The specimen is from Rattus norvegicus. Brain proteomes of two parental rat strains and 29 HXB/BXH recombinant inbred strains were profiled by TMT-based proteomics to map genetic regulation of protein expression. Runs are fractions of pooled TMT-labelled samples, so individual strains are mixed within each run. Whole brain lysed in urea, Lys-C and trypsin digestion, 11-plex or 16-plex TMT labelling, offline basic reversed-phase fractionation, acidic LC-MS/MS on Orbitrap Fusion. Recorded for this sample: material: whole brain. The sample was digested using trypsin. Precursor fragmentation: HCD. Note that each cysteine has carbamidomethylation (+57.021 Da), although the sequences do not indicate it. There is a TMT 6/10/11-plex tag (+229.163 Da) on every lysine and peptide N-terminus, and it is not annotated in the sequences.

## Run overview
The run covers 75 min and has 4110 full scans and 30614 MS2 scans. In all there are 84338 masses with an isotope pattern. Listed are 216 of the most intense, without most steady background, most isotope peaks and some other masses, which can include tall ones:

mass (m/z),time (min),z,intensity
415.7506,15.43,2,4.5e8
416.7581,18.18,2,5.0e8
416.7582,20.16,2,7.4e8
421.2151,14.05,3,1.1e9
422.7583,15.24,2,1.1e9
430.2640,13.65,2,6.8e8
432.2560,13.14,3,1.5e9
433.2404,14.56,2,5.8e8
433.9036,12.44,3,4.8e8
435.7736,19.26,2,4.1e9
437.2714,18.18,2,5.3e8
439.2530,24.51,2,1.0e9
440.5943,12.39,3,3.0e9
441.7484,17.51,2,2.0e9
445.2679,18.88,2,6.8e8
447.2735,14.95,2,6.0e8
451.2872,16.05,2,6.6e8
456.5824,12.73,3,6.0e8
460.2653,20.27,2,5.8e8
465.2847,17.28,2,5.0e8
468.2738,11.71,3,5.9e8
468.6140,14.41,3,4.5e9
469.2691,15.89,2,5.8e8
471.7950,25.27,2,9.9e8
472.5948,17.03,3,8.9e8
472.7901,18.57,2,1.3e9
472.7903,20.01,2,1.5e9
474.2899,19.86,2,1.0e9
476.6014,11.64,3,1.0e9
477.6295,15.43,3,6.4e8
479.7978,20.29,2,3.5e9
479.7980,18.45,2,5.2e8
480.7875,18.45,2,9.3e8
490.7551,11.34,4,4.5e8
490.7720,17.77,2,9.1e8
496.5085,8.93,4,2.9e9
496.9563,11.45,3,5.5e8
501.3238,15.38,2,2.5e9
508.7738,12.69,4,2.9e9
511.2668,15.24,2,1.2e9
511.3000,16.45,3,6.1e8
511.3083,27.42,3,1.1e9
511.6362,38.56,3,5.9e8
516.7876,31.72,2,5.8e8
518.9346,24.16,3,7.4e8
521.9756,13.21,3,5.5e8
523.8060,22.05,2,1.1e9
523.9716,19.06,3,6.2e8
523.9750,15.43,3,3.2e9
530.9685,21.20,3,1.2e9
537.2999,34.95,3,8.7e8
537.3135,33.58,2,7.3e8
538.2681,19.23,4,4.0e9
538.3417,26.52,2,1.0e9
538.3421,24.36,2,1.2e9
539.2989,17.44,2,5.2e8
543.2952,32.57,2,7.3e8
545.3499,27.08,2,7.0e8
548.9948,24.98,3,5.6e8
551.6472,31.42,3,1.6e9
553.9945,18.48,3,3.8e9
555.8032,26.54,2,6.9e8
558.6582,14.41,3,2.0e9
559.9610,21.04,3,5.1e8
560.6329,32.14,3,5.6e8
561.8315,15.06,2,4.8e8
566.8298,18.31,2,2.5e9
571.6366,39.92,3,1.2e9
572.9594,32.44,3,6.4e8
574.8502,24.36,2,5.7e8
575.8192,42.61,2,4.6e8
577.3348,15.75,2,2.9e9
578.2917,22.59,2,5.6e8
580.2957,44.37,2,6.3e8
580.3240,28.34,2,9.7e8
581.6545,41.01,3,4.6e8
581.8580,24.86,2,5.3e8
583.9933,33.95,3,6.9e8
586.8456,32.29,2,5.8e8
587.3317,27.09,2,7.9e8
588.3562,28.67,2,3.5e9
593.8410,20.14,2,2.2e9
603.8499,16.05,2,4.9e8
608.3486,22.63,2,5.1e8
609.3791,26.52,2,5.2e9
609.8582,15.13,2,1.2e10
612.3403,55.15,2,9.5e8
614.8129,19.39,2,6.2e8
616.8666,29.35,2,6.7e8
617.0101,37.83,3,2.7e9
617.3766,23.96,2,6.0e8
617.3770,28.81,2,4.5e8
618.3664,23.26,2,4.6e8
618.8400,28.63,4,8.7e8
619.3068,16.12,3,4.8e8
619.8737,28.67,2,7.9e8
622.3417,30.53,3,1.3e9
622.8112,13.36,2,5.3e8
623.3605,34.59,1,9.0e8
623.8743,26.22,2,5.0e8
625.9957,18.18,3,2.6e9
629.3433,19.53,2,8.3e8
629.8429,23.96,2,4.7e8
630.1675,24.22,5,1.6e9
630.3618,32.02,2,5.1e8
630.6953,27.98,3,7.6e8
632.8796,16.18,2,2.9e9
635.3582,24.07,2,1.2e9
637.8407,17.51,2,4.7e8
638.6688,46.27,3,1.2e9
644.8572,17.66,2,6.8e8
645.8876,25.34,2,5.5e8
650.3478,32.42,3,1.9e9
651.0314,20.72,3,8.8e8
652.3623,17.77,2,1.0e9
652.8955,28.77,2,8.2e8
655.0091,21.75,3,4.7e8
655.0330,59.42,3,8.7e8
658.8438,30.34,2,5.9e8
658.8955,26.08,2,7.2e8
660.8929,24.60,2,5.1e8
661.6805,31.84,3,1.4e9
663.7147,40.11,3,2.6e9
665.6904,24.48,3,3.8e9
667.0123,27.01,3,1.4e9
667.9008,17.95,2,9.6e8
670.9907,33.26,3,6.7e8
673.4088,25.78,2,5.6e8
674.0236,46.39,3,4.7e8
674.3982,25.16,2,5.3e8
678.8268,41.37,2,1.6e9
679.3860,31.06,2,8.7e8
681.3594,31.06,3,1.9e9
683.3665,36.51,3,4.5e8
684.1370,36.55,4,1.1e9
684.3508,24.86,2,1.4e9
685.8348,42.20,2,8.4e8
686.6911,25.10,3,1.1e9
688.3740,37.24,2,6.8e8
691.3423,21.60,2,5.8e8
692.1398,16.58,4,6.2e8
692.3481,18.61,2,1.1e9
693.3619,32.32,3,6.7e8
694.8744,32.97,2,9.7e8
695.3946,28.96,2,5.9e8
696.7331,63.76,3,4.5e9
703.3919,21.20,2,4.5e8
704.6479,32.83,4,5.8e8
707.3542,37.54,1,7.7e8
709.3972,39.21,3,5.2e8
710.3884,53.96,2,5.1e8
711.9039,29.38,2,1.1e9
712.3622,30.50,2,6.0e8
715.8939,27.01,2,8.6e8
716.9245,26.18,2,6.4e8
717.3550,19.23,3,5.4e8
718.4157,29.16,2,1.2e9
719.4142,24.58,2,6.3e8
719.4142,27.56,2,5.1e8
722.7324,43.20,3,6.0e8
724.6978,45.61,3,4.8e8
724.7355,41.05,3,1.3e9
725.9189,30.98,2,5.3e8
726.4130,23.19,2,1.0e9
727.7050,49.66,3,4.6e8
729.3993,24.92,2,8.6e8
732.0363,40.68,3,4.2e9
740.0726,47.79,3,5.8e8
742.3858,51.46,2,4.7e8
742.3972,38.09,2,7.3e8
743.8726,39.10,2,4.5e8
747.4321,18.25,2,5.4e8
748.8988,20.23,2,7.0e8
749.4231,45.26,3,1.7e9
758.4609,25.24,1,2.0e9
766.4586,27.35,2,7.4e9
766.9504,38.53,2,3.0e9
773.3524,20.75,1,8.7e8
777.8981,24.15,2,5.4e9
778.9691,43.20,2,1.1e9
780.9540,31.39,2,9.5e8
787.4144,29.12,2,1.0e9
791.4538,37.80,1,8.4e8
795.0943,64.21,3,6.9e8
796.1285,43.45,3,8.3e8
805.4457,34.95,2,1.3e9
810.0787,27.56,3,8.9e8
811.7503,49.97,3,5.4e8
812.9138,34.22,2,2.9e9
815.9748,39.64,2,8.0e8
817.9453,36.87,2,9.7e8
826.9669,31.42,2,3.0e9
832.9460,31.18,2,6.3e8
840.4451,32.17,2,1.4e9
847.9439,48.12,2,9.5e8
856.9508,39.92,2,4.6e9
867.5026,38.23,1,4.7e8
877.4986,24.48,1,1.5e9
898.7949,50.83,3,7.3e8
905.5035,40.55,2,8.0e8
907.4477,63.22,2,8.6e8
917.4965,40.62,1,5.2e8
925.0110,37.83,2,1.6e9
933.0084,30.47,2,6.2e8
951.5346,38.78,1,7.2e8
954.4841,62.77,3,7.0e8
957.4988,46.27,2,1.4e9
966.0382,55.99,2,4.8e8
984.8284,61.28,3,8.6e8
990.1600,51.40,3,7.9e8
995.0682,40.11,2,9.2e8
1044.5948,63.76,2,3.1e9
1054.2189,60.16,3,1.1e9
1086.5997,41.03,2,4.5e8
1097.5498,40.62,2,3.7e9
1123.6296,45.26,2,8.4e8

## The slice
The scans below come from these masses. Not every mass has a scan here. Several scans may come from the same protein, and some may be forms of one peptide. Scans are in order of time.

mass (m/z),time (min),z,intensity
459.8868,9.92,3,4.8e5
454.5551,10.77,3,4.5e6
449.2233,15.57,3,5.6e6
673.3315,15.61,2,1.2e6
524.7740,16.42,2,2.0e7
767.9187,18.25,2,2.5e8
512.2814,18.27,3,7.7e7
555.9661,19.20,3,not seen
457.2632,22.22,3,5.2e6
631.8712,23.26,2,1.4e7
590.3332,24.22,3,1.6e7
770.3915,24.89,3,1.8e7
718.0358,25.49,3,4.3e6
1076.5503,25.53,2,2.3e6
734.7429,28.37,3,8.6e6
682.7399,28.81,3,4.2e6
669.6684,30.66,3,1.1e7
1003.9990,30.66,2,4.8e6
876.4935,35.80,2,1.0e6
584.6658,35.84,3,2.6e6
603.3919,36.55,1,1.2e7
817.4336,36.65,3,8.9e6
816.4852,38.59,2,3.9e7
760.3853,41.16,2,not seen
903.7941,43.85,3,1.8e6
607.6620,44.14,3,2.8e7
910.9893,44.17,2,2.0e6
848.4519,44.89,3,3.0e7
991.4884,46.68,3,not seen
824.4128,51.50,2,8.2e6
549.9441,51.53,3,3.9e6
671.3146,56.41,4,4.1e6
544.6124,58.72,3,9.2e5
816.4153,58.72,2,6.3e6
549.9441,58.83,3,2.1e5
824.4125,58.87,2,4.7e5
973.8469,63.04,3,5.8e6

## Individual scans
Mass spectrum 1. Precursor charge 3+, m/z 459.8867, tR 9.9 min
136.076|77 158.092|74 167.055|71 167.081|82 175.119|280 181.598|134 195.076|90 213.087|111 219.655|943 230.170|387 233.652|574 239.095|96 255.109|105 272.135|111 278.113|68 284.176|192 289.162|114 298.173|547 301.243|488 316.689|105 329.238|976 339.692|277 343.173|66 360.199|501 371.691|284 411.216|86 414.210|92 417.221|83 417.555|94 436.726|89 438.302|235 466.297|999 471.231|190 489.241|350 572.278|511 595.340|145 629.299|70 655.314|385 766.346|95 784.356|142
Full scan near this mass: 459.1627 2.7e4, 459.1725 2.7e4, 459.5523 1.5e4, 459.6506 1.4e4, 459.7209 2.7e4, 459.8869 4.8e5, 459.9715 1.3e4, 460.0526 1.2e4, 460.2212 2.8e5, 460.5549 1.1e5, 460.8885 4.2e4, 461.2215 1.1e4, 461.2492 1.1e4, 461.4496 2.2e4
Top hit: VHEM[Oxidation]M[Oxidation]EANR, probability 0.99
Source protein: Plexin-B2 (Plxnb2, A6K7K6)
Fragment annotation: b2 at 466.297, b1 at 329.238, b2^2+ at 233.652, b3^2+ at 298.173, y5-64 at 572.278, y3 at 360.199, a1 at 301.243, cleaved tag at 230.170, y4 at 489.241, b4^2+ at 371.691, y1 at 175.119, a2 at 438.302, y4-18 at 471.231, b3 at 595.340, y2 at 289.162, y2-17 at 272.135, y1-17 at 158.092, y3-17 at 343.173

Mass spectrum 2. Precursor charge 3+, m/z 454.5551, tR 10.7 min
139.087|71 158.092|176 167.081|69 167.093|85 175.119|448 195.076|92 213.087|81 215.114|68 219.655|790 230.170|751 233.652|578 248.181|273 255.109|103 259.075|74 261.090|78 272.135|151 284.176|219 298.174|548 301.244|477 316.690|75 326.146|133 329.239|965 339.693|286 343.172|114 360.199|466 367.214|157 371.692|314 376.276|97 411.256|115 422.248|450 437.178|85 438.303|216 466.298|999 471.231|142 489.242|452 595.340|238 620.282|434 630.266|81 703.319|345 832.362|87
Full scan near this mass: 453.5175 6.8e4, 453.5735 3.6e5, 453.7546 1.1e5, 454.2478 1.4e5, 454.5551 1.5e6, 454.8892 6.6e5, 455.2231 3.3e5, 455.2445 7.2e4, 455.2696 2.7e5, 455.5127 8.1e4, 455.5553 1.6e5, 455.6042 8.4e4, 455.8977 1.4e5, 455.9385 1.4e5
Against scan 1, the neutral mass is about 15.99 Da lighter. Recurring here: that scan's b2, b2^2+, b3, b3^2+, b4^2+, y1, y3 and y4.
Top hit: VHEM[Oxidation]MEANR, probability 0.99
Source protein: Plexin-B2 (Plxnb2, A6K7K6)
Fragment annotation: b2 at 466.298, b1 at 329.239, cleaved tag at 230.170, b2^2+ at 233.652, b3^2+ at 298.174, a1 at 301.244, y3 at 360.199, y4 at 489.242, y1 at 175.119, y5 at 620.282, y6-64 at 703.319, b4^2+ at 371.692, b3 at 595.340, a2 at 438.303, y1-17 at 158.092, y2-17 at 272.135, y4-18 at 471.231, y3-17 at 343.172, y7-64 at 832.362, internal ME at 261.090

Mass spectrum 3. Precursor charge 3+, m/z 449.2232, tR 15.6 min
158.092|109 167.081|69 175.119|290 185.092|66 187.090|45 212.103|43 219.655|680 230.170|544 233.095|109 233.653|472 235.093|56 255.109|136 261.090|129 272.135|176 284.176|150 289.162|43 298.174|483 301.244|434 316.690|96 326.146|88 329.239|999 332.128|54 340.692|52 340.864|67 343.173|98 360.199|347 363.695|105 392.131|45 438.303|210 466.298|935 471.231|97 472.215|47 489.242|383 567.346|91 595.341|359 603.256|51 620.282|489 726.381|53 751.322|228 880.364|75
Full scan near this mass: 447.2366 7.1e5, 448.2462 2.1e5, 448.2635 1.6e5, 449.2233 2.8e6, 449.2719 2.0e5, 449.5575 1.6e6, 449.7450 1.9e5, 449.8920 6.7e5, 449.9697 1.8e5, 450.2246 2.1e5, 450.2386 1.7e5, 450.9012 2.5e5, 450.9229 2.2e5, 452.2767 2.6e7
Against scan 2, this peptide measures about 16.00 Da lighter. Shared peaks include scan 2's b2, b2^2+, b3, b3^2+, y1, y3, y4 and y5. Moved by the same mass, divided by the ion's charge: that scan's b4^2+ to 363.695.
Top hit: VHEMMEANR, probability 0.99
Source protein: Plexin-B2 (Plxnb2, A6K7K6)
Fragment annotation: b1 at 329.239, b2 at 466.298, cleaved tag at 230.170, y5 at 620.282, b3^2+ at 298.174, b2^2+ at 233.653, a1 at 301.244, y4 at 489.242, b3 at 595.341, y3 at 360.199, y1 at 175.119, y6 at 751.322, a2 at 438.303, y2-17 at 272.135, internal EM at 261.090, internal EM-28 at 233.095, y1-17 at 158.092, b4^2+ at 363.695, y3-17 at 343.173, y4-18 at 471.231, a3 at 567.346, y7 at 880.364, internal MEA at 332.128, b4 at 726.381, y5-17 at 603.256, y4-17 at 472.215, internal EMM at 392.131, y2 at 289.162

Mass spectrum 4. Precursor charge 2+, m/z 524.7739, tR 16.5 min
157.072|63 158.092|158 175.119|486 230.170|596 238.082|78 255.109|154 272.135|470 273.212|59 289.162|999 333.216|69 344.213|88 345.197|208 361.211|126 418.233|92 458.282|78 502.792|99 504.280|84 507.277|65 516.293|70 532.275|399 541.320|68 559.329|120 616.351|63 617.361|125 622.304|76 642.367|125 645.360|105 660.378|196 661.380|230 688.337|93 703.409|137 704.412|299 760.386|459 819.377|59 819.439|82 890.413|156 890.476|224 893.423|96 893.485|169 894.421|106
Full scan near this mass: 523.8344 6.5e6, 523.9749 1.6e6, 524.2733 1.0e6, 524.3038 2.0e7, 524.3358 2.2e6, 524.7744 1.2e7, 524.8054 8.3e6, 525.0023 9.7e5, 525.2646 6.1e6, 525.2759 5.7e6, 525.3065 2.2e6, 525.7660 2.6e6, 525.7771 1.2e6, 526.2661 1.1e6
Top hit: MGNLDNR, probability 0.99
Source protein: ATP-binding cassette sub-family D member 3 (Abcd3, P16970)
Fragment annotation: y2 at 289.162, cleaved tag at 230.170, y1 at 175.119, y2-17 at 272.135, b5 at 760.386, b3 at 532.275, y1-17 at 158.092, b1 at 361.211, a4 at 617.361, b4 at 645.360, y6 at 688.337, b2 at 418.233, a3 at 504.280, a1 at 333.216

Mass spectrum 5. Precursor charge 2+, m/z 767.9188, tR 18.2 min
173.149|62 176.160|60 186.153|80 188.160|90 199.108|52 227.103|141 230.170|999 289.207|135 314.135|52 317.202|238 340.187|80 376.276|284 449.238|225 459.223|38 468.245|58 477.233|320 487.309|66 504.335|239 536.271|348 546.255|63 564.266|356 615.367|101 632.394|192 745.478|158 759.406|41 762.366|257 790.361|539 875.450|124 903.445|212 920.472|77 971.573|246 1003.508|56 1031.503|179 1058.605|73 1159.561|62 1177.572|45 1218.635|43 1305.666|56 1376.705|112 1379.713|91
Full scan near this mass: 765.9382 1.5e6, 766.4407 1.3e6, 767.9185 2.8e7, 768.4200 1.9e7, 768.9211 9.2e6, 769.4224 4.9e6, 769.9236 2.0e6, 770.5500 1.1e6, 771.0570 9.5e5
Top hit: SCSPELQQK, probability 0.99
Source protein: Carbonyl reductase [NADPH] 1 (Cbr1, P47727)
Fragment annotation: cleaved tag at 230.170, b5 at 790.361, b3 at 564.266, a3 at 536.271, b2 at 477.233, y1 at 376.276, a5 at 762.366, y6 at 971.573, y2 at 504.335, b1 at 317.202, a2 at 449.238, b6 at 903.445, y3 at 632.394, b7 at 1031.503, y4 at 745.478, internal PE at 227.103, a1 at 289.207, a6 at 875.450, y3-17 at 615.367, internal PEL at 340.187, y7 at 1058.605, y2-17 at 487.309, b3-18 at 546.255, b8 at 1159.561, internal PELQ at 468.245, a7 at 1003.508, internal PE-28 at 199.108, internal SPE at 314.135, y8 at 1218.635, parent-17^2+ at 759.406, b2-18 at 459.223

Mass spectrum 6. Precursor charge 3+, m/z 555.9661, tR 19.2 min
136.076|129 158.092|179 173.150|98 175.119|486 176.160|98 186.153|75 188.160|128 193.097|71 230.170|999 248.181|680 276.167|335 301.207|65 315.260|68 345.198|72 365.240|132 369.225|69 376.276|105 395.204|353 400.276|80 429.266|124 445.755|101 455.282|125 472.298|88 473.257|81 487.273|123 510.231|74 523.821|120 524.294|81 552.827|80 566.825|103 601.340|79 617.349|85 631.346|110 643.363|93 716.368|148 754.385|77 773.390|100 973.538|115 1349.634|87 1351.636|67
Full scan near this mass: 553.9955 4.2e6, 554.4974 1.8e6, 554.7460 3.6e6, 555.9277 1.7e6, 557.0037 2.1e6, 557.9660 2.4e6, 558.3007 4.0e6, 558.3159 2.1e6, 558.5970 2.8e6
Top hit: WTKEEEETR, probability 0.99
Source protein: Inner nuclear membrane protein Man1 (Lemd3, A0A8I6GK62)
Fragment annotation: cleaved tag at 230.170, y1 at 175.119, y2 at 276.167, y1-17 at 158.092, b3-17^2+ at 429.266, b6^2+ at 631.346, b5^2+ at 566.825

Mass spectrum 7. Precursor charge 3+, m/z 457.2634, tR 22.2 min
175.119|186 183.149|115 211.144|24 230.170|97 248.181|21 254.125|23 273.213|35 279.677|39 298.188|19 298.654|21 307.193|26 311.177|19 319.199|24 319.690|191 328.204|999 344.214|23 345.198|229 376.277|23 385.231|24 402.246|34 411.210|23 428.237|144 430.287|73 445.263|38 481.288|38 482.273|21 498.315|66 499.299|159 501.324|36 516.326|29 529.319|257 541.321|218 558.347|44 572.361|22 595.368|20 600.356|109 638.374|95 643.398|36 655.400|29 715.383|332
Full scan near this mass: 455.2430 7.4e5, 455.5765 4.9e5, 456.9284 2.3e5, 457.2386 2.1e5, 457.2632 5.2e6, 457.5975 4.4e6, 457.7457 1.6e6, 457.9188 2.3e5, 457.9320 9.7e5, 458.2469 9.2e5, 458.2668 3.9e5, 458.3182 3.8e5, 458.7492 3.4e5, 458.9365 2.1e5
Top hit: DLAADPLNRR, probability 0.99
Source protein: Armadillo repeat-containing protein 1 (Armc1, A0A9K3Y717)
Fragment annotation: y5^2+ at 328.204, b5 at 715.383, b3 at 529.319, b1 at 345.198, y4-17 at 541.321, y5-17^2+ at 319.690, y1 at 175.119, y3-17 at 428.237, internal PL-28 at 183.149, b4 at 600.356, cleaved tag at 230.170, y5-17 at 638.374, a2 at 430.287, y4 at 558.347, y4^2+ at 279.677, internal PLNR at 481.288, y3 at 445.263, a3 at 501.324, y5 at 655.400, internal PL at 211.144, a4 at 572.361

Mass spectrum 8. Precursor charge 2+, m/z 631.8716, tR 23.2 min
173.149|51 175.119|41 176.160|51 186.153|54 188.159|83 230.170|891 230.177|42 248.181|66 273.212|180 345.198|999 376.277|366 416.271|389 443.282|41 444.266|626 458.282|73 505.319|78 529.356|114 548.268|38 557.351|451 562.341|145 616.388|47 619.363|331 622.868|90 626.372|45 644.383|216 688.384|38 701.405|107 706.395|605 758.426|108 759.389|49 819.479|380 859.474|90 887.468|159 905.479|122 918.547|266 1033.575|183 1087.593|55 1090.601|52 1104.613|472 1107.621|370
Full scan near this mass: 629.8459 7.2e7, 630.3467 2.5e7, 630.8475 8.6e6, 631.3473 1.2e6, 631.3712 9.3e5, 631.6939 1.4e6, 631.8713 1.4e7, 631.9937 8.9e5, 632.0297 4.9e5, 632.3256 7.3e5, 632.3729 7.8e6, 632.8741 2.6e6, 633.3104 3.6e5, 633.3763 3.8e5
Top hit: DVLSGGEK, probability 0.99
Source protein: ATP-binding cassette sub-family D member 3 (Abcd3, P16970) (or a close relative)
Fragment annotation: b1 at 345.198, cleaved tag at 230.170, b2 at 444.266, y5 at 706.395, b3 at 557.351, a2 at 416.271, y6 at 819.479, y1 at 376.277, y4 at 619.363, y7 at 918.547, b4 at 644.383, b7 at 887.468, y3 at 562.341, a3 at 529.356, b6 at 758.426, b5 at 701.405, a7 at 859.474, parent-18^2+ at 622.868, y2 at 505.319, a4 at 616.388, b4-18 at 626.372, y5-18 at 688.384

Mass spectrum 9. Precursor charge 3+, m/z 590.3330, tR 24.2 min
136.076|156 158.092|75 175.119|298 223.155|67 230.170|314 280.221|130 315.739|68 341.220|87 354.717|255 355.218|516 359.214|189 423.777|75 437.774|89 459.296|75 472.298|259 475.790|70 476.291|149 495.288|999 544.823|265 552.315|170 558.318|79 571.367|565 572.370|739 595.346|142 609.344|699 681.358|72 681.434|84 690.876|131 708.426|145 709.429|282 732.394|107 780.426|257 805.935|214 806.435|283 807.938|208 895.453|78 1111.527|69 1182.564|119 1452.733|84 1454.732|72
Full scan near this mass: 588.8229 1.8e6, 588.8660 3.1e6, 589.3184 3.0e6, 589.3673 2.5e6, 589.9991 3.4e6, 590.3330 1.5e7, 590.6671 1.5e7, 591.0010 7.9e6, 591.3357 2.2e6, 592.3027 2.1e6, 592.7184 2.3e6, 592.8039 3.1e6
Top hit: KASEDVEYTLR, probability 0.99
Source protein: Proton myo-inositol cotransporter (Slc2a13, Q921A2)
Fragment annotation: b5^2+ at 495.288, b7^2+ at 609.344, cleaved tag at 230.170, y1 at 175.119, b6^2+ at 544.823, y6 at 780.426, y4 at 552.315, Y immonium at 136.076, b8^2+ at 690.876, y10 at 1182.564, b9-18^2+ at 732.394, b4^2+ at 437.774, y7 at 895.453, y1-17 at 158.092, y5 at 681.358, y9 at 1111.527

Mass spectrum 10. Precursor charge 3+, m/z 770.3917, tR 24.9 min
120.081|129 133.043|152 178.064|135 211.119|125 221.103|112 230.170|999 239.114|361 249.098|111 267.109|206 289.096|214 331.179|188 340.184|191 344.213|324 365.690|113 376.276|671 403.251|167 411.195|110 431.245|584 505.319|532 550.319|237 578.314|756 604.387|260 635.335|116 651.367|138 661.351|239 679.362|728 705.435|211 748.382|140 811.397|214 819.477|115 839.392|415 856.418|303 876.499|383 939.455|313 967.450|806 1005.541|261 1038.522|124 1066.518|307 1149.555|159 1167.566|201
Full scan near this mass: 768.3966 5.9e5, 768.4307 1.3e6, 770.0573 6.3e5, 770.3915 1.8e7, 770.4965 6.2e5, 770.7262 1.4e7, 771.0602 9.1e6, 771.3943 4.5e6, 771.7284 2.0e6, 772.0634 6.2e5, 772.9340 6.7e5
Top hit: NSFTCQVTHEGNTVEK, probability 0.99
Source protein: Ig lambda-2 chain C region (P20767)
Fragment annotation: cleaved tag at 230.170, b6 at 967.450, b3 at 578.314, b4 at 679.362, y1 at 376.276, b2 at 431.245, y2 at 505.319, b5 at 839.392, y6 at 876.499, internal TH at 239.114, b1 at 344.213, a6 at 939.455, b7 at 1066.518, y7 at 1005.541, y3 at 604.387, b4-18 at 661.351, a3 at 550.319, a5 at 811.397, internal CQ at 289.096, y4 at 705.435, internal HE at 267.109, b8 at 1167.566, a2 at 403.251, b8-18 at 1149.555, C(cam) immonium at 133.043, a4 at 651.367, F immonium at 120.081, internal TH-28 at 211.119, a7 at 1038.522, y5 at 819.477, internal TH-18 at 221.103, internal HE-18 at 249.098

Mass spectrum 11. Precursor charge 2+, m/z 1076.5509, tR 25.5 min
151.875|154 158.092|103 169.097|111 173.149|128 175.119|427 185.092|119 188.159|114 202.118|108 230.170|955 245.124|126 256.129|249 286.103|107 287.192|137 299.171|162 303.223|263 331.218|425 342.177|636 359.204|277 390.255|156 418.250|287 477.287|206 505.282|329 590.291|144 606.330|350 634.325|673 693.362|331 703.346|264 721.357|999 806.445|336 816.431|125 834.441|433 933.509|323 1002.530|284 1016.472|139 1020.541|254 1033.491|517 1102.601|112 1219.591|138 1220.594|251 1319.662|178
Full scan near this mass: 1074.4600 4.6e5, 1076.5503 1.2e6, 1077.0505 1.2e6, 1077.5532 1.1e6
Top hit: TSSESIVSVPASSTSGSPSR, probability 0.99
Source protein: Actin-binding LIM protein 2 (Ablim2, Q6KC51)
Fragment annotation: b5 at 721.357, cleaved tag at 230.170, b4 at 634.325, y3-17 at 342.177, y11 at 1033.491, b6 at 834.441, y1 at 175.119, b1 at 331.218, a4 at 606.330, a6 at 806.445, a5 at 693.362, b3 at 505.282, b7 at 933.509, b2 at 418.250, b8-18 at 1002.530, y3 at 359.204, b5-18 at 703.346, a1 at 303.223, b8 at 1020.541, internal PAS at 256.129, a3 at 477.287, a2 at 390.255, y6 at 590.291, y11-17 at 1016.472, y13 at 1219.591, y2-17 at 245.124, b6-18 at 816.431, internal SP at 185.092, internal PA at 169.097, y1-17 at 158.092

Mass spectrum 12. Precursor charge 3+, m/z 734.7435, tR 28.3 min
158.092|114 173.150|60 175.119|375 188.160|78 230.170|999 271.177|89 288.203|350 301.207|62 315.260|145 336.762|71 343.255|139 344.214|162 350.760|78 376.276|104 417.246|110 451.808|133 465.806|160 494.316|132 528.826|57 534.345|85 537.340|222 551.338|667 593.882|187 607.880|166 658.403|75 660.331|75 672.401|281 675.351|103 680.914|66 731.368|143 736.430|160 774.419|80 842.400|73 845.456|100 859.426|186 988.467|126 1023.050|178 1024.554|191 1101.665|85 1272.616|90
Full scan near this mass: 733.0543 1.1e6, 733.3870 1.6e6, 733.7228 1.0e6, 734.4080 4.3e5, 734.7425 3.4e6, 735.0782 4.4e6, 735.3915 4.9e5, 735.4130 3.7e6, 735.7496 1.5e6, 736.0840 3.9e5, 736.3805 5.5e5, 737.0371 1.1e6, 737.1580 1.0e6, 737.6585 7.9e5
Top hit: IKTEGNLEQANEELR, probability 0.99
Source protein: Voltage-dependent L-type calcium channel subunit alpha-1C (Cacna1c, P22002) (or a close relative)
Fragment annotation: cleaved tag at 230.170, b6^2+ at 551.338, y1 at 175.119, y2 at 288.203, b8^2+ at 672.401, y7 at 859.426, b7^2+ at 607.880, b9^2+ at 736.430, b4^2+ at 465.806, a1 at 315.260, y6 at 731.368, b1 at 343.255, b5^2+ at 494.316, y8 at 988.467, y1-17 at 158.092, y3 at 417.246, y11 at 1272.616, y2-17 at 271.177, b6 at 1101.665, b2^2+ at 350.760, y5 at 660.331, y7-17 at 842.400
Likely interfering peptide: AAESSVAPSREELLGTK, 3+, precursor 735.08. Ions: y1 at 376.276, y3 at 534.345, b5 at 675.351, b6 at 774.419, b7 at 845.456

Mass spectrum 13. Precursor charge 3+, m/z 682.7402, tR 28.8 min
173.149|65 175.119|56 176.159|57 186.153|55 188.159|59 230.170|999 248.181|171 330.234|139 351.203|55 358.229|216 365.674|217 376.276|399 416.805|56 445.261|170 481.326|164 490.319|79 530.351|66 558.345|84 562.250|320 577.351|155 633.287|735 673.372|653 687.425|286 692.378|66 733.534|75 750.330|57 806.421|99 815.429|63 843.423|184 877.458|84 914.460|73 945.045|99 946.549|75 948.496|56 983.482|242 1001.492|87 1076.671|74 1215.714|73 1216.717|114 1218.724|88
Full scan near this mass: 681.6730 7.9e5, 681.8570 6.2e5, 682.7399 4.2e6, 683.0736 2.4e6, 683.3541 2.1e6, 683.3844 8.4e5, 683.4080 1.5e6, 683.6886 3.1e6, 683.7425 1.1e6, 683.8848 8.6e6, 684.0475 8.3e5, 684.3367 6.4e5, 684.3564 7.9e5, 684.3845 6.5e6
Top hit: QSLDPTVDEVKK, probability 0.99
Source protein: Regulatory associated protein of MTOR, complex 1 (Rptor, D3ZDU2)
Fragment annotation: cleaved tag at 230.170, b4 at 673.372, y1 at 376.276, y8^2+ at 687.425, b1 at 358.229, b2 at 445.261, y4^2+ at 481.326, a1 at 330.234, b3 at 558.345, y2 at 733.534, y5 at 1076.671, a3 at 530.351, y3^2+ at 416.805

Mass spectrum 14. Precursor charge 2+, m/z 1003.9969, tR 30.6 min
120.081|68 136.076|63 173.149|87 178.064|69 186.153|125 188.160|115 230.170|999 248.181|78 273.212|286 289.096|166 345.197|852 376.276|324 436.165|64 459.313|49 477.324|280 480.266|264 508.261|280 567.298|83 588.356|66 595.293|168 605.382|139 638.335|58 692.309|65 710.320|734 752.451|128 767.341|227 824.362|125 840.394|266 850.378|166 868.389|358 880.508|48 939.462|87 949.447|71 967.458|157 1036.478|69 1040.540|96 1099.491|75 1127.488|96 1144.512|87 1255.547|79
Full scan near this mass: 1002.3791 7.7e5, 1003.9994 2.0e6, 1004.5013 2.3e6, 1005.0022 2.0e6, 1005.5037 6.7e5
Top hit: DYSDGTVCQFQTK, probability 0.99
Source protein: Golgin A7 family, member B (Golga7b, A0ABK0LAJ0)
Fragment annotation: cleaved tag at 230.170, b1 at 345.197, b4 at 710.320, b6 at 868.389, y1 at 376.276, y2 at 477.324, b2 at 508.261, a6 at 840.394, a2 at 480.266, b5 at 767.341, b3 at 595.293, internal CQ at 289.096, b6-18 at 850.378, b7 at 967.458, y3 at 605.382, y4 at 752.451, y6 at 1040.540, b8 at 1127.488, a7 at 939.462, a3 at 567.298, b9 at 1255.547, a8 at 1099.491, b7-18 at 949.447, F immonium at 120.081, y3-17 at 588.356, b4-18 at 692.309, internal CQF at 436.165, Y immonium at 136.076, y2-18 at 459.313, y5 at 880.508

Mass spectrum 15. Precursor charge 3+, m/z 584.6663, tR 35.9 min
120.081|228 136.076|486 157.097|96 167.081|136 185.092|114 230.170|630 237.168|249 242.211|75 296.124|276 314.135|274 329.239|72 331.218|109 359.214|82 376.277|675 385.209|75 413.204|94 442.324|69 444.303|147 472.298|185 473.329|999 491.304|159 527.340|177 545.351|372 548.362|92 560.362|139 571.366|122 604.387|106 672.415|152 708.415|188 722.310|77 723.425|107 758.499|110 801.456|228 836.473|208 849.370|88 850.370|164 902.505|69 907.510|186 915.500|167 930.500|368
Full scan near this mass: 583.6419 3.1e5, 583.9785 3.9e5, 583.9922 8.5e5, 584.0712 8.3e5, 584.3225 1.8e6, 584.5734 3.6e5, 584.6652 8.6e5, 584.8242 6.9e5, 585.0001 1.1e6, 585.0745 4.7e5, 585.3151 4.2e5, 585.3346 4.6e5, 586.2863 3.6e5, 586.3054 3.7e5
Top hit: VLETEEVYSPK, probability 0.99
Source protein: G protein-coupled receptor kinase 5 (Grk5, Q62833)
Fragment annotation: y2 at 473.329, y1 at 376.277, cleaved tag at 230.170, Y immonium at 136.076, b6 at 930.500, y2^2+ at 237.168, b5 at 801.456, b4 at 672.415, y3 at 560.362, internal SP-18 at 167.081, b3 at 571.366, internal SP at 185.092, y4 at 723.425, internal SP-28 at 157.097, b1 at 329.239, b2 at 442.324, a6 at 902.505

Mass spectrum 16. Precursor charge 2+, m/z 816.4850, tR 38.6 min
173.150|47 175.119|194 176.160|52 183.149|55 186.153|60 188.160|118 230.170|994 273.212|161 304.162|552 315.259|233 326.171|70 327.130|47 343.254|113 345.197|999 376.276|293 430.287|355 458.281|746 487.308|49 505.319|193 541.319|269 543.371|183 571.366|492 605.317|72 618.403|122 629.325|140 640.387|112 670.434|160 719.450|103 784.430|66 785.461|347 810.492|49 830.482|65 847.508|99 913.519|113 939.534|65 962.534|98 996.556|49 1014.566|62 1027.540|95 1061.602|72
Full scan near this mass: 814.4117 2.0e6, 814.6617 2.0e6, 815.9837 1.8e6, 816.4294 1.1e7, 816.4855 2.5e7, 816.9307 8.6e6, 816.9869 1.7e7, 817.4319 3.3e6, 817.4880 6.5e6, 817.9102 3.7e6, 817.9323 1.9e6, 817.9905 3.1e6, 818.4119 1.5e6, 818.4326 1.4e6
Top hit: DLLVDQTIEK, probability 0.60; alternatively DLIVDQTIEK, probability 0.40
Source protein: Numb-like protein (Numbl, A1L1I3) (or a close relative)
Fragment annotation (first sequence): b1 at 345.197, cleaved tag at 230.170, b2 at 458.281, b3 at 571.366, a2 at 430.287, b5 at 785.461, y1 at 376.276, y2 at 505.319, a3 at 543.371, b4 at 670.434, y3 at 618.403, b6 at 913.519, y4 at 719.450, y5 at 847.508, y6 at 962.534, y7 at 1061.602, y5-17 at 830.482, b7 at 1014.566, y2-18 at 487.308, b7-18 at 996.556

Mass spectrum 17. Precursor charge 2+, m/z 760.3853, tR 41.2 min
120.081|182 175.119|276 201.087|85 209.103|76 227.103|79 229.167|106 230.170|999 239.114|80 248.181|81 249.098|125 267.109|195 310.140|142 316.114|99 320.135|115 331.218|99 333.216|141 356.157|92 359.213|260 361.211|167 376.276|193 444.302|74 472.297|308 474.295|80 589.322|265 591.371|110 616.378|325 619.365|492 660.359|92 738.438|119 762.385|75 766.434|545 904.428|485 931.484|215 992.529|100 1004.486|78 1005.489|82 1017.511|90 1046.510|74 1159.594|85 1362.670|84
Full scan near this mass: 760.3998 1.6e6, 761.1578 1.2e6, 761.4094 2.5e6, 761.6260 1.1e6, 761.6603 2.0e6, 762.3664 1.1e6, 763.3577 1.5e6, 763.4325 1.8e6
Top hit: ELFFPETAHEA, probability 0.99
Source protein: Phosphomannomutase (Pmm1, A6HT35)
Fragment annotation: cleaved tag at 230.170, b4 at 766.434, b3 at 619.365, b2 at 472.297, b1 at 359.213, F immonium at 120.081, a4 at 738.438, a3 at 591.371, b6 at 992.529, a1 at 331.218, y3 at 356.157, y2-18 at 201.087, a2 at 444.302
Likely interfering peptide: MLDAEDIVNTARPDEK, 3+, precursor 759.07. Ions: y1 at 376.276, b2 at 474.295, b3 at 589.322, b4 at 660.359, b6 at 904.428, b7 at 1017.511

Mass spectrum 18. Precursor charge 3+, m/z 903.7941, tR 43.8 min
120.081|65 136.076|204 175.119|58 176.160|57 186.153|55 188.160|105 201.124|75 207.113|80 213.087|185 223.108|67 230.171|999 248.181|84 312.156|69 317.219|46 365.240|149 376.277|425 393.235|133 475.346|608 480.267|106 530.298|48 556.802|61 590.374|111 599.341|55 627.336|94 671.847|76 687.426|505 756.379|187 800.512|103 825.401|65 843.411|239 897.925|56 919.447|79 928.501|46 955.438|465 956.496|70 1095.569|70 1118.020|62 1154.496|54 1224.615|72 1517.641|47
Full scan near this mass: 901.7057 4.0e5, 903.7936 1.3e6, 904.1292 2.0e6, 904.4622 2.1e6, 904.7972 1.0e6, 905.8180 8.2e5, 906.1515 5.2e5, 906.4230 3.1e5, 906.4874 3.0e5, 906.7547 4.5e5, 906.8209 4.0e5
Top hit: YSFESIREESSYSDIPDVK, probability 0.99
Source protein: Volume-regulated anion channel subunit LRRC8A (Lrrc8a, Q4V8I7)
Fragment annotation: cleaved tag at 230.171, y2 at 475.346, y4 at 687.426, b14^2+ at 955.438, y1 at 376.277, b5 at 843.411, Y immonium at 136.076, b4 at 756.379, internal PD at 213.087, a1 at 365.240, b1 at 393.235, y3 at 590.374, b2 at 480.267, y5 at 800.512, b3 at 627.336, internal SI at 201.124, b8-17 at 1224.615, b7-17 at 1095.569, b6 at 956.496, internal PDV at 312.156, b5-18 at 825.401, F immonium at 120.081, b17^2+ at 1118.020, b7^2+ at 556.802, b13^2+ at 897.925, a3 at 599.341, a6 at 928.501

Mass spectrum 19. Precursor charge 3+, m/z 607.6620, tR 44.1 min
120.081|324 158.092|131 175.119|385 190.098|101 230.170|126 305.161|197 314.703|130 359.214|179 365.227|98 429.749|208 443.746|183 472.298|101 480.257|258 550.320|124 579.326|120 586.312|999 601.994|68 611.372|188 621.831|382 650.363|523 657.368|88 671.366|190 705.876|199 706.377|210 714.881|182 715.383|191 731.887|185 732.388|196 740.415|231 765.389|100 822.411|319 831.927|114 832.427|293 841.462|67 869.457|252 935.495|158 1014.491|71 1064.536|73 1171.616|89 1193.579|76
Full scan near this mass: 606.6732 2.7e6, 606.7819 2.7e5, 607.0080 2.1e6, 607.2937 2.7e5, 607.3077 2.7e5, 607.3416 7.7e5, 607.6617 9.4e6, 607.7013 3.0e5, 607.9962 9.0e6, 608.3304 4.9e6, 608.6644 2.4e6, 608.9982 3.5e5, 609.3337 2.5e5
Top hit: ELREELGDAVSAFR, probability 0.99
Source protein: U8 snoRNA-decapping enzyme (Nudt16, G3V7P6)
Fragment annotation: b8^2+ at 586.312, y6 at 650.363, y1 at 175.119, b9^2+ at 621.831, F immonium at 120.081, y8 at 822.411, y4 at 480.257, b5-17 at 869.457, b4-17 at 740.415, b11-18^2+ isotope at 706.377, b11-18^2+ at 705.876, y2-17 at 305.161, y13^2+ isotope at 732.388, b11^2+ isotope at 715.383, b10^2+ at 671.366, b3-17 at 611.372, y13^2+ at 731.887, b5^2+ at 443.746, b11^2+ at 714.881, b1 at 359.214, y9 at 935.495, y1-17 at 158.092, b3^2+ at 314.703, cleaved tag at 230.170, y5 at 579.326, b2 at 472.298, y7 at 765.389, b8 at 1171.616, y11 at 1193.579, y10 at 1064.536

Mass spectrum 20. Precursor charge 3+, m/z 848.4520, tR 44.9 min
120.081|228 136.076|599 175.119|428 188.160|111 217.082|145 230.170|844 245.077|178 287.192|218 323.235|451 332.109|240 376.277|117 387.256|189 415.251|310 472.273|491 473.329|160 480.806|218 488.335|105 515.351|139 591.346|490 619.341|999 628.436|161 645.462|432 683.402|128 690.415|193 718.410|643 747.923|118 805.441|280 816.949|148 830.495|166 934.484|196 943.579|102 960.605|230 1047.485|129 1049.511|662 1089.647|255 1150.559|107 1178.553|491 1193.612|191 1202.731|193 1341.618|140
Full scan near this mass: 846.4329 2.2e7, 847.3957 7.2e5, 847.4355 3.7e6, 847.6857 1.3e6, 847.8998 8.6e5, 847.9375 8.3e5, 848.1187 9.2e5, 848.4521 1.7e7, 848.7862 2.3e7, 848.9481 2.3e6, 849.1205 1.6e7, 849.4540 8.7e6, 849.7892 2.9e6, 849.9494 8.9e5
Top hit: GQGFVSEDEYLEISDIKR, probability 0.99
Source protein: Opioid-binding protein/cell adhesion molecule (Opcml, P32736)
Fragment annotation: b4 at 619.341, cleaved tag at 230.170, b8 at 1049.511, b5 at 718.410, Y immonium at 136.076, b3 at 472.273, b9 at 1178.553, a4 at 591.346, y3^2+ at 323.235, y3 at 645.462, y1 at 175.119, b2 at 415.251, b6 at 805.441, y7 at 1089.647, internal SED at 332.109, y6 at 960.605, F immonium at 120.081, b1 at 287.192, y6^2+ at 480.806, b7 at 934.484, y8 at 1202.731, a5 at 690.415, a2 at 387.256, internal ED at 245.077, y5-17 at 830.495, y3-17 at 628.436, internal SE at 217.082, b10 at 1341.618, y2-17 at 515.351, y9^2+ at 683.402, y10^2+ at 747.923, a9 at 1150.559, y6-17 at 943.579

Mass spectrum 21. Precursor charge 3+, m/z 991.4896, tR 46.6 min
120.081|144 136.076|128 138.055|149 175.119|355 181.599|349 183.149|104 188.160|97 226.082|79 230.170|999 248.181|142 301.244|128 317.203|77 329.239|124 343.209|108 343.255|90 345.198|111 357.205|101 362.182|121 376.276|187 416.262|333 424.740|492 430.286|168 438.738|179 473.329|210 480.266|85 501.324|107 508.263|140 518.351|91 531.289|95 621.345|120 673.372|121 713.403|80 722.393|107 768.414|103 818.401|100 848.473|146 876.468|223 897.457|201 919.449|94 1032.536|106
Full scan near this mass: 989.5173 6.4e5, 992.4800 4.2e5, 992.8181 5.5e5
Top hit: VTAM[Oxidation]EYLNGQDCSLLLTATDDGAIR, probability 0.90
Source protein: Regulatory associated protein of MTOR, complex 1 (Rptor, D3ZDU2)
Fragment annotation: cleaved tag at 230.170, y1 at 175.119, y4 at 416.262, b6-64 at 876.468, a3 at 473.329, b2 at 430.286, a1 at 301.244, Y immonium at 136.076, b1 at 329.239, y13^2+ at 673.372, y12-17^2+ at 621.345, b3 at 501.324, y10 at 1032.536, y8 at 818.401, y5 at 531.289, y9 at 919.449, b5-64 at 713.403

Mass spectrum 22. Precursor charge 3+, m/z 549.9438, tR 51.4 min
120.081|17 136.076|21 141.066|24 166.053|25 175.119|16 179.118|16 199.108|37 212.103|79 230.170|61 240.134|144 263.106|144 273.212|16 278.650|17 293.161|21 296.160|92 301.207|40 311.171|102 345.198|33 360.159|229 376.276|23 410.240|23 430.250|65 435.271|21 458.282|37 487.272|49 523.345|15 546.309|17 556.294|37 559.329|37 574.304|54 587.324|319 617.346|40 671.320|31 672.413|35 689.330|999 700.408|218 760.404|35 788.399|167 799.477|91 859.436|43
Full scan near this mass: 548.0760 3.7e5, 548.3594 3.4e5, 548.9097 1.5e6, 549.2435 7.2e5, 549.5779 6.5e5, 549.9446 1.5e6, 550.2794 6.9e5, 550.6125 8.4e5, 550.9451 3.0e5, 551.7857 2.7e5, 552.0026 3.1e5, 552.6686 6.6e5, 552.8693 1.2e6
Top hit: DLEIVLCSEPPM[Oxidation], probability 0.99
Source protein: Calretinin (Calb2, P47728)
Fragment annotation: b3 at 587.324, y3 at 360.159, b4 at 700.408, y2 at 263.106, y3-64 at 296.160, b5 at 799.477, cleaved tag at 230.170, b2 at 458.282, a3 at 559.329, y2-64 at 199.108, a4 at 672.413, b1 at 345.198, y1 at 166.053

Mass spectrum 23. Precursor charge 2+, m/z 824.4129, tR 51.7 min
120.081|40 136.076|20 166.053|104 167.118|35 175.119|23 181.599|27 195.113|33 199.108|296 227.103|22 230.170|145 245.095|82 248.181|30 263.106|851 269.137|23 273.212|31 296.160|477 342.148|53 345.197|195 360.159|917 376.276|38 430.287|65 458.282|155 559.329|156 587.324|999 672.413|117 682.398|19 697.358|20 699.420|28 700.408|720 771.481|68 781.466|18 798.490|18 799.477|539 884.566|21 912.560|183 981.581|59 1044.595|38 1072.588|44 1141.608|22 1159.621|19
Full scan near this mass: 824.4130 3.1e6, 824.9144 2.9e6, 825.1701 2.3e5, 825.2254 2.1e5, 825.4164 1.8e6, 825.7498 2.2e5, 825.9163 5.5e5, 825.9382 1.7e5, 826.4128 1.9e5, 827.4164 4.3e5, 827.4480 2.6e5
The same neutral mass as scan 22, in a different charge state and at about the same time. Recurring here: that scan's b1, b2, b3, b4, b5, y1, y2 and y3.
Top hit: DLEIVLCSEPPM[Oxidation], probability 0.99
Source protein: Calretinin (Calb2, P47728)
Fragment annotation: b3 at 587.324, y3 at 360.159, y2 at 263.106, b4 at 700.408, b5 at 799.477, y3-64 at 296.160, y2-64 at 199.108, b1 at 345.197, b6 at 912.560, a3 at 559.329, b2 at 458.282, cleaved tag at 230.170, a4 at 672.413, y1 at 166.053, y2-18 at 245.095, a5 at 771.481, a2 at 430.287, y3-18 at 342.148, b7 at 1072.588, a7 at 1044.595, internal PP-28 at 167.118, internal PP at 195.113, internal EP at 227.103, b8-18 at 1141.608, a6 at 884.566, b8 at 1159.621, b4-18 at 682.398, b5-18 at 781.466

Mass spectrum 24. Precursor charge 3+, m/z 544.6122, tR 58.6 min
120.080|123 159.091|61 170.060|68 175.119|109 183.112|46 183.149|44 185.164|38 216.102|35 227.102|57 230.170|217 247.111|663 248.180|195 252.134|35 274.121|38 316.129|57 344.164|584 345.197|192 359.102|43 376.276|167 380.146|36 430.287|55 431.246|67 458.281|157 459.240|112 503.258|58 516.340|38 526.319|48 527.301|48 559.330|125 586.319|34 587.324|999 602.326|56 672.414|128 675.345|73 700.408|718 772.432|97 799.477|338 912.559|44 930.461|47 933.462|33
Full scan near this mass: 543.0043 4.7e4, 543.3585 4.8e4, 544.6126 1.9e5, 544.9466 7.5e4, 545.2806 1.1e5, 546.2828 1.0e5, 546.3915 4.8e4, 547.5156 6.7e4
Against scan 22, the neutral mass is about 15.99 Da lighter. The peaks in common include that scan's b1, b2, b3, b4 and b5. Moved by the same mass: scan 22's y2 to 247.111, y3 to 344.164.
Top hit: DLEIVLCSEPPM, probability 0.99
Source protein: Calretinin (Calb2, P47728)
Fragment annotation: b3 at 587.324, b4 at 700.408, y2 at 247.111, y3 at 344.164, b5 at 799.477, cleaved tag at 230.170, b1 at 345.197, b2 at 458.281, a4 at 672.414, a3 at 559.330, internal EP at 227.102, a2 at 430.287, b6 at 912.559, internal LC at 274.121

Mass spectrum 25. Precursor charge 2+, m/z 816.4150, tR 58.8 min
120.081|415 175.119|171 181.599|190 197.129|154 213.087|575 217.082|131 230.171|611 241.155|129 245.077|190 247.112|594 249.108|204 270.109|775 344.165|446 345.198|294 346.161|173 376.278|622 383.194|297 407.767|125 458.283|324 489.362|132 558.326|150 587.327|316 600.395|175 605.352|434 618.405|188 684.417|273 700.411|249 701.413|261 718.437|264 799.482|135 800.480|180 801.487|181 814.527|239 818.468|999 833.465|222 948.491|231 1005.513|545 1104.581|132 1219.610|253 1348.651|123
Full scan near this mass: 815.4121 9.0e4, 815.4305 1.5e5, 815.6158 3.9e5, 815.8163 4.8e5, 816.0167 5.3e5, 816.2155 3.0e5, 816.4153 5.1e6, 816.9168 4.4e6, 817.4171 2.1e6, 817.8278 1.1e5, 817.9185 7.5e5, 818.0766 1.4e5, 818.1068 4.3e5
Same neutral mass as scan 24, at another charge and at about the same time. The peaks in common include that scan's b1, b2, b3, b4, b5, y2 and y3.
Top hit: DLEIVLCSEPPM, probability 0.99
Source protein: Calretinin (Calb2, P47728)
Fragment annotation: cleaved tag at 230.171, y2 at 247.112, y3 at 344.165, b2 at 458.283, b3 at 587.327, b1 at 345.198, b4 at 700.411, b5 at 799.482

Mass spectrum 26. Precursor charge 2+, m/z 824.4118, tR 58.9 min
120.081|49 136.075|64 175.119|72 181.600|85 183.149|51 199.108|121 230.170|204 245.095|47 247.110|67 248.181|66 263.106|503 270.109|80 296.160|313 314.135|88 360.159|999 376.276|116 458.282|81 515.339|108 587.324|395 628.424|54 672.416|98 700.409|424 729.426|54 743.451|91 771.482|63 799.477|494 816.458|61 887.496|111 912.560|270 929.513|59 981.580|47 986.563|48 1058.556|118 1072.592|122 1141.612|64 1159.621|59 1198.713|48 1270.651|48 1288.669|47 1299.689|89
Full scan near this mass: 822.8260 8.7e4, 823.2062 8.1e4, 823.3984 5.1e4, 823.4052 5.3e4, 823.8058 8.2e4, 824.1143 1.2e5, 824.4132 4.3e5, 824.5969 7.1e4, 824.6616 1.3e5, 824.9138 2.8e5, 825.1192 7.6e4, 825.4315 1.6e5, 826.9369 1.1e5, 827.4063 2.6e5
Same neutral mass as scan 22, at another charge, but 8 min later. Shared peaks include scan 22's b2, b3, b4, b5, y2 and y3.
Top hit: DLEIVLCSEPPM[Oxidation], probability 0.99
Source protein: Calretinin (Calb2, P47728)
Fragment annotation: y3 at 360.159, y2 at 263.106, b5 at 799.477, b4 at 700.409, b3 at 587.324, y3-64 at 296.160, b6 at 912.560, cleaved tag at 230.170, b7 at 1072.592, y2-64 at 199.108, a4 at 672.416, internal SEP at 314.135, b2 at 458.282, b8-18 at 1141.612, a5 at 771.482, b8 at 1159.621, b9-18 at 1270.651, b9 at 1288.669, y2-18 at 245.095

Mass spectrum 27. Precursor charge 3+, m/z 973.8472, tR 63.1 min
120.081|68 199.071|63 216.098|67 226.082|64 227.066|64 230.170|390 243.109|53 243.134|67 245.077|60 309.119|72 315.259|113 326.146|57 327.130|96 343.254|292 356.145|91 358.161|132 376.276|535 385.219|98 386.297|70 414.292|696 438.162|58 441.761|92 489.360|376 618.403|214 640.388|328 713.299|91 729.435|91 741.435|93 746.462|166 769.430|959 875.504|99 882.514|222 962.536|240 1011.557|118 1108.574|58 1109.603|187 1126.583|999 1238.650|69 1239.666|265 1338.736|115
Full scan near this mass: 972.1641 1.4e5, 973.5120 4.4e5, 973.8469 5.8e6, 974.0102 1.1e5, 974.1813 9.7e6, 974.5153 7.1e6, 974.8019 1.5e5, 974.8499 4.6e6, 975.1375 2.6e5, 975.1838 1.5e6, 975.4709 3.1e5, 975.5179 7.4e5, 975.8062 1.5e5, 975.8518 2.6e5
Top hit: LAPEELEDLVQNTEFSEQELK, probability 0.99
Source protein: Hippocalcin-like protein 4 (Hpcal4, P35332)
Fragment annotation: b8 at 1126.583, b5 at 769.430, b2 at 414.292, y1 at 376.276, cleaved tag at 230.170, y2 at 489.360, b4 at 640.388, b1 at 343.254, b9 at 1239.666, y6 at 962.536, b6 at 882.514, y3 at 618.403, y7 at 1109.603, y4 at 746.462, internal LED at 358.161, b7 at 1011.557, b10 at 1338.736, a1 at 315.259, y5 at 875.504, a5 at 741.435, internal PEELED at 713.299, y4-17 at 729.435, internal PEE at 356.145, a2 at 386.297, y8 at 1238.650, F immonium at 120.081, internal NT at 216.098, internal EL at 243.134, internal ED-18 at 227.066, internal ED at 245.077, b8-18 at 1108.574, internal QN at 243.109

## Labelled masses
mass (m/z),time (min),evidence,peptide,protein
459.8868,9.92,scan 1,VHEM[Oxidation]M[Oxidation]EANR,Plxnb2
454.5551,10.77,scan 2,VHEM[Oxidation]MEANR,Plxnb2
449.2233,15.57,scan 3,VHEMMEANR,Plxnb2
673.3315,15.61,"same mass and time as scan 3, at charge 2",VHEMMEANR,Plxnb2
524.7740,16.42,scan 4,MGNLDNR,Abcd3
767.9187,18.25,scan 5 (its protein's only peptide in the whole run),SCSPELQQK,Cbr1 (rests on one peptide)
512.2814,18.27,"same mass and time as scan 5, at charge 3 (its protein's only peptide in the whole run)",SCSPELQQK,Cbr1 (rests on one peptide)
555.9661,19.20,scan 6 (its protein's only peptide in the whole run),WTKEEEETR,Lemd3 (rests on one peptide)
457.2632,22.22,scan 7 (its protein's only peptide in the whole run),DLAADPLNRR,Armc1 (rests on one peptide)
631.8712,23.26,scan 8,DVLSGGEK,Abcd3 (or a close relative)
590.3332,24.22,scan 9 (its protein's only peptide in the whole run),KASEDVEYTLR,Slc2a13 (rests on one peptide)
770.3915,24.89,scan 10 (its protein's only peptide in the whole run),NSFTCQVTHEGNTVEK,Ig lambda-2 chain C region (P20767) (rests on one peptide)
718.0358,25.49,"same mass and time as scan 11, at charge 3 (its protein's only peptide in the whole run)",TSSESIVSVPASSTSGSPSR,Ablim2 (rests on one peptide)
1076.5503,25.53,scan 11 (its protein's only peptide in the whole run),TSSESIVSVPASSTSGSPSR,Ablim2 (rests on one peptide)
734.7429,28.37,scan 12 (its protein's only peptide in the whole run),IKTEGNLEQANEELR,Cacna1c (or a close relative) (rests on one peptide)
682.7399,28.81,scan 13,QSLDPTVDEVKK,Rptor
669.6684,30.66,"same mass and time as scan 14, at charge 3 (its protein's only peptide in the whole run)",DYSDGTVCQFQTK,Golga7b (rests on one peptide)
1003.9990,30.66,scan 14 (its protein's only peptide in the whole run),DYSDGTVCQFQTK,Golga7b (rests on one peptide)
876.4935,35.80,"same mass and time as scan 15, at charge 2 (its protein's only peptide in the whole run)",VLETEEVYSPK,Grk5 (rests on one peptide)
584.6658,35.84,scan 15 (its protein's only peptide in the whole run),VLETEEVYSPK,Grk5 (rests on one peptide)
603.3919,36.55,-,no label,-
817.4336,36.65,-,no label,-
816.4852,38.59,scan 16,DLLVDQTIEK (I or L uncertain),Numbl (or a close relative)
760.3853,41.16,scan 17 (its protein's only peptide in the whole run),ELFFPETAHEA,Pmm1 (rests on one peptide)
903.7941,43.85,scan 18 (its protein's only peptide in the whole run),YSFESIREESSYSDIPDVK,Lrrc8a (rests on one peptide)
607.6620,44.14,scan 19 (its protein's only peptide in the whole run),ELREELGDAVSAFR,Nudt16 (rests on one peptide)
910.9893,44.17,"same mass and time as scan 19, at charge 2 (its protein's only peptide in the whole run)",ELREELGDAVSAFR,Nudt16 (rests on one peptide)
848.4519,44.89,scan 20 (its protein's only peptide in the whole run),GQGFVSEDEYLEISDIKR,Opcml (rests on one peptide)
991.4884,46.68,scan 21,VTAM[Oxidation]EYLNGQDCSLLLTATDDGAIR,Rptor
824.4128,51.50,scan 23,DLEIVLCSEPPM[Oxidation],Calb2
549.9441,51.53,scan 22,DLEIVLCSEPPM[Oxidation],Calb2
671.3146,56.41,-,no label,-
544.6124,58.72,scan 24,DLEIVLCSEPPM,Calb2
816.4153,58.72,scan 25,DLEIVLCSEPPM,Calb2
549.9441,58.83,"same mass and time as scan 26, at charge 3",DLEIVLCSEPPM[Oxidation],Calb2
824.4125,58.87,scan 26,DLEIVLCSEPPM[Oxidation],Calb2
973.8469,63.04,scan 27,LAPEELEDLVQNTEFSEQELK,Hpcal4

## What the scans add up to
- Scans 4 and 8: 2 peptides of ATP-binding cassette sub-family D member 3 (Abcd3, P16970). These scans cover residues 175-181 and 569-576 of its 659 residues. 1 of the peptides could also come from a close relative.
- Scans 13 and 21: 2 peptides of Regulatory associated protein of MTOR, complex 1 (Rptor, D3ZDU2). These scans cover residues 139-150 and 1088-1112 of its 1353 residues.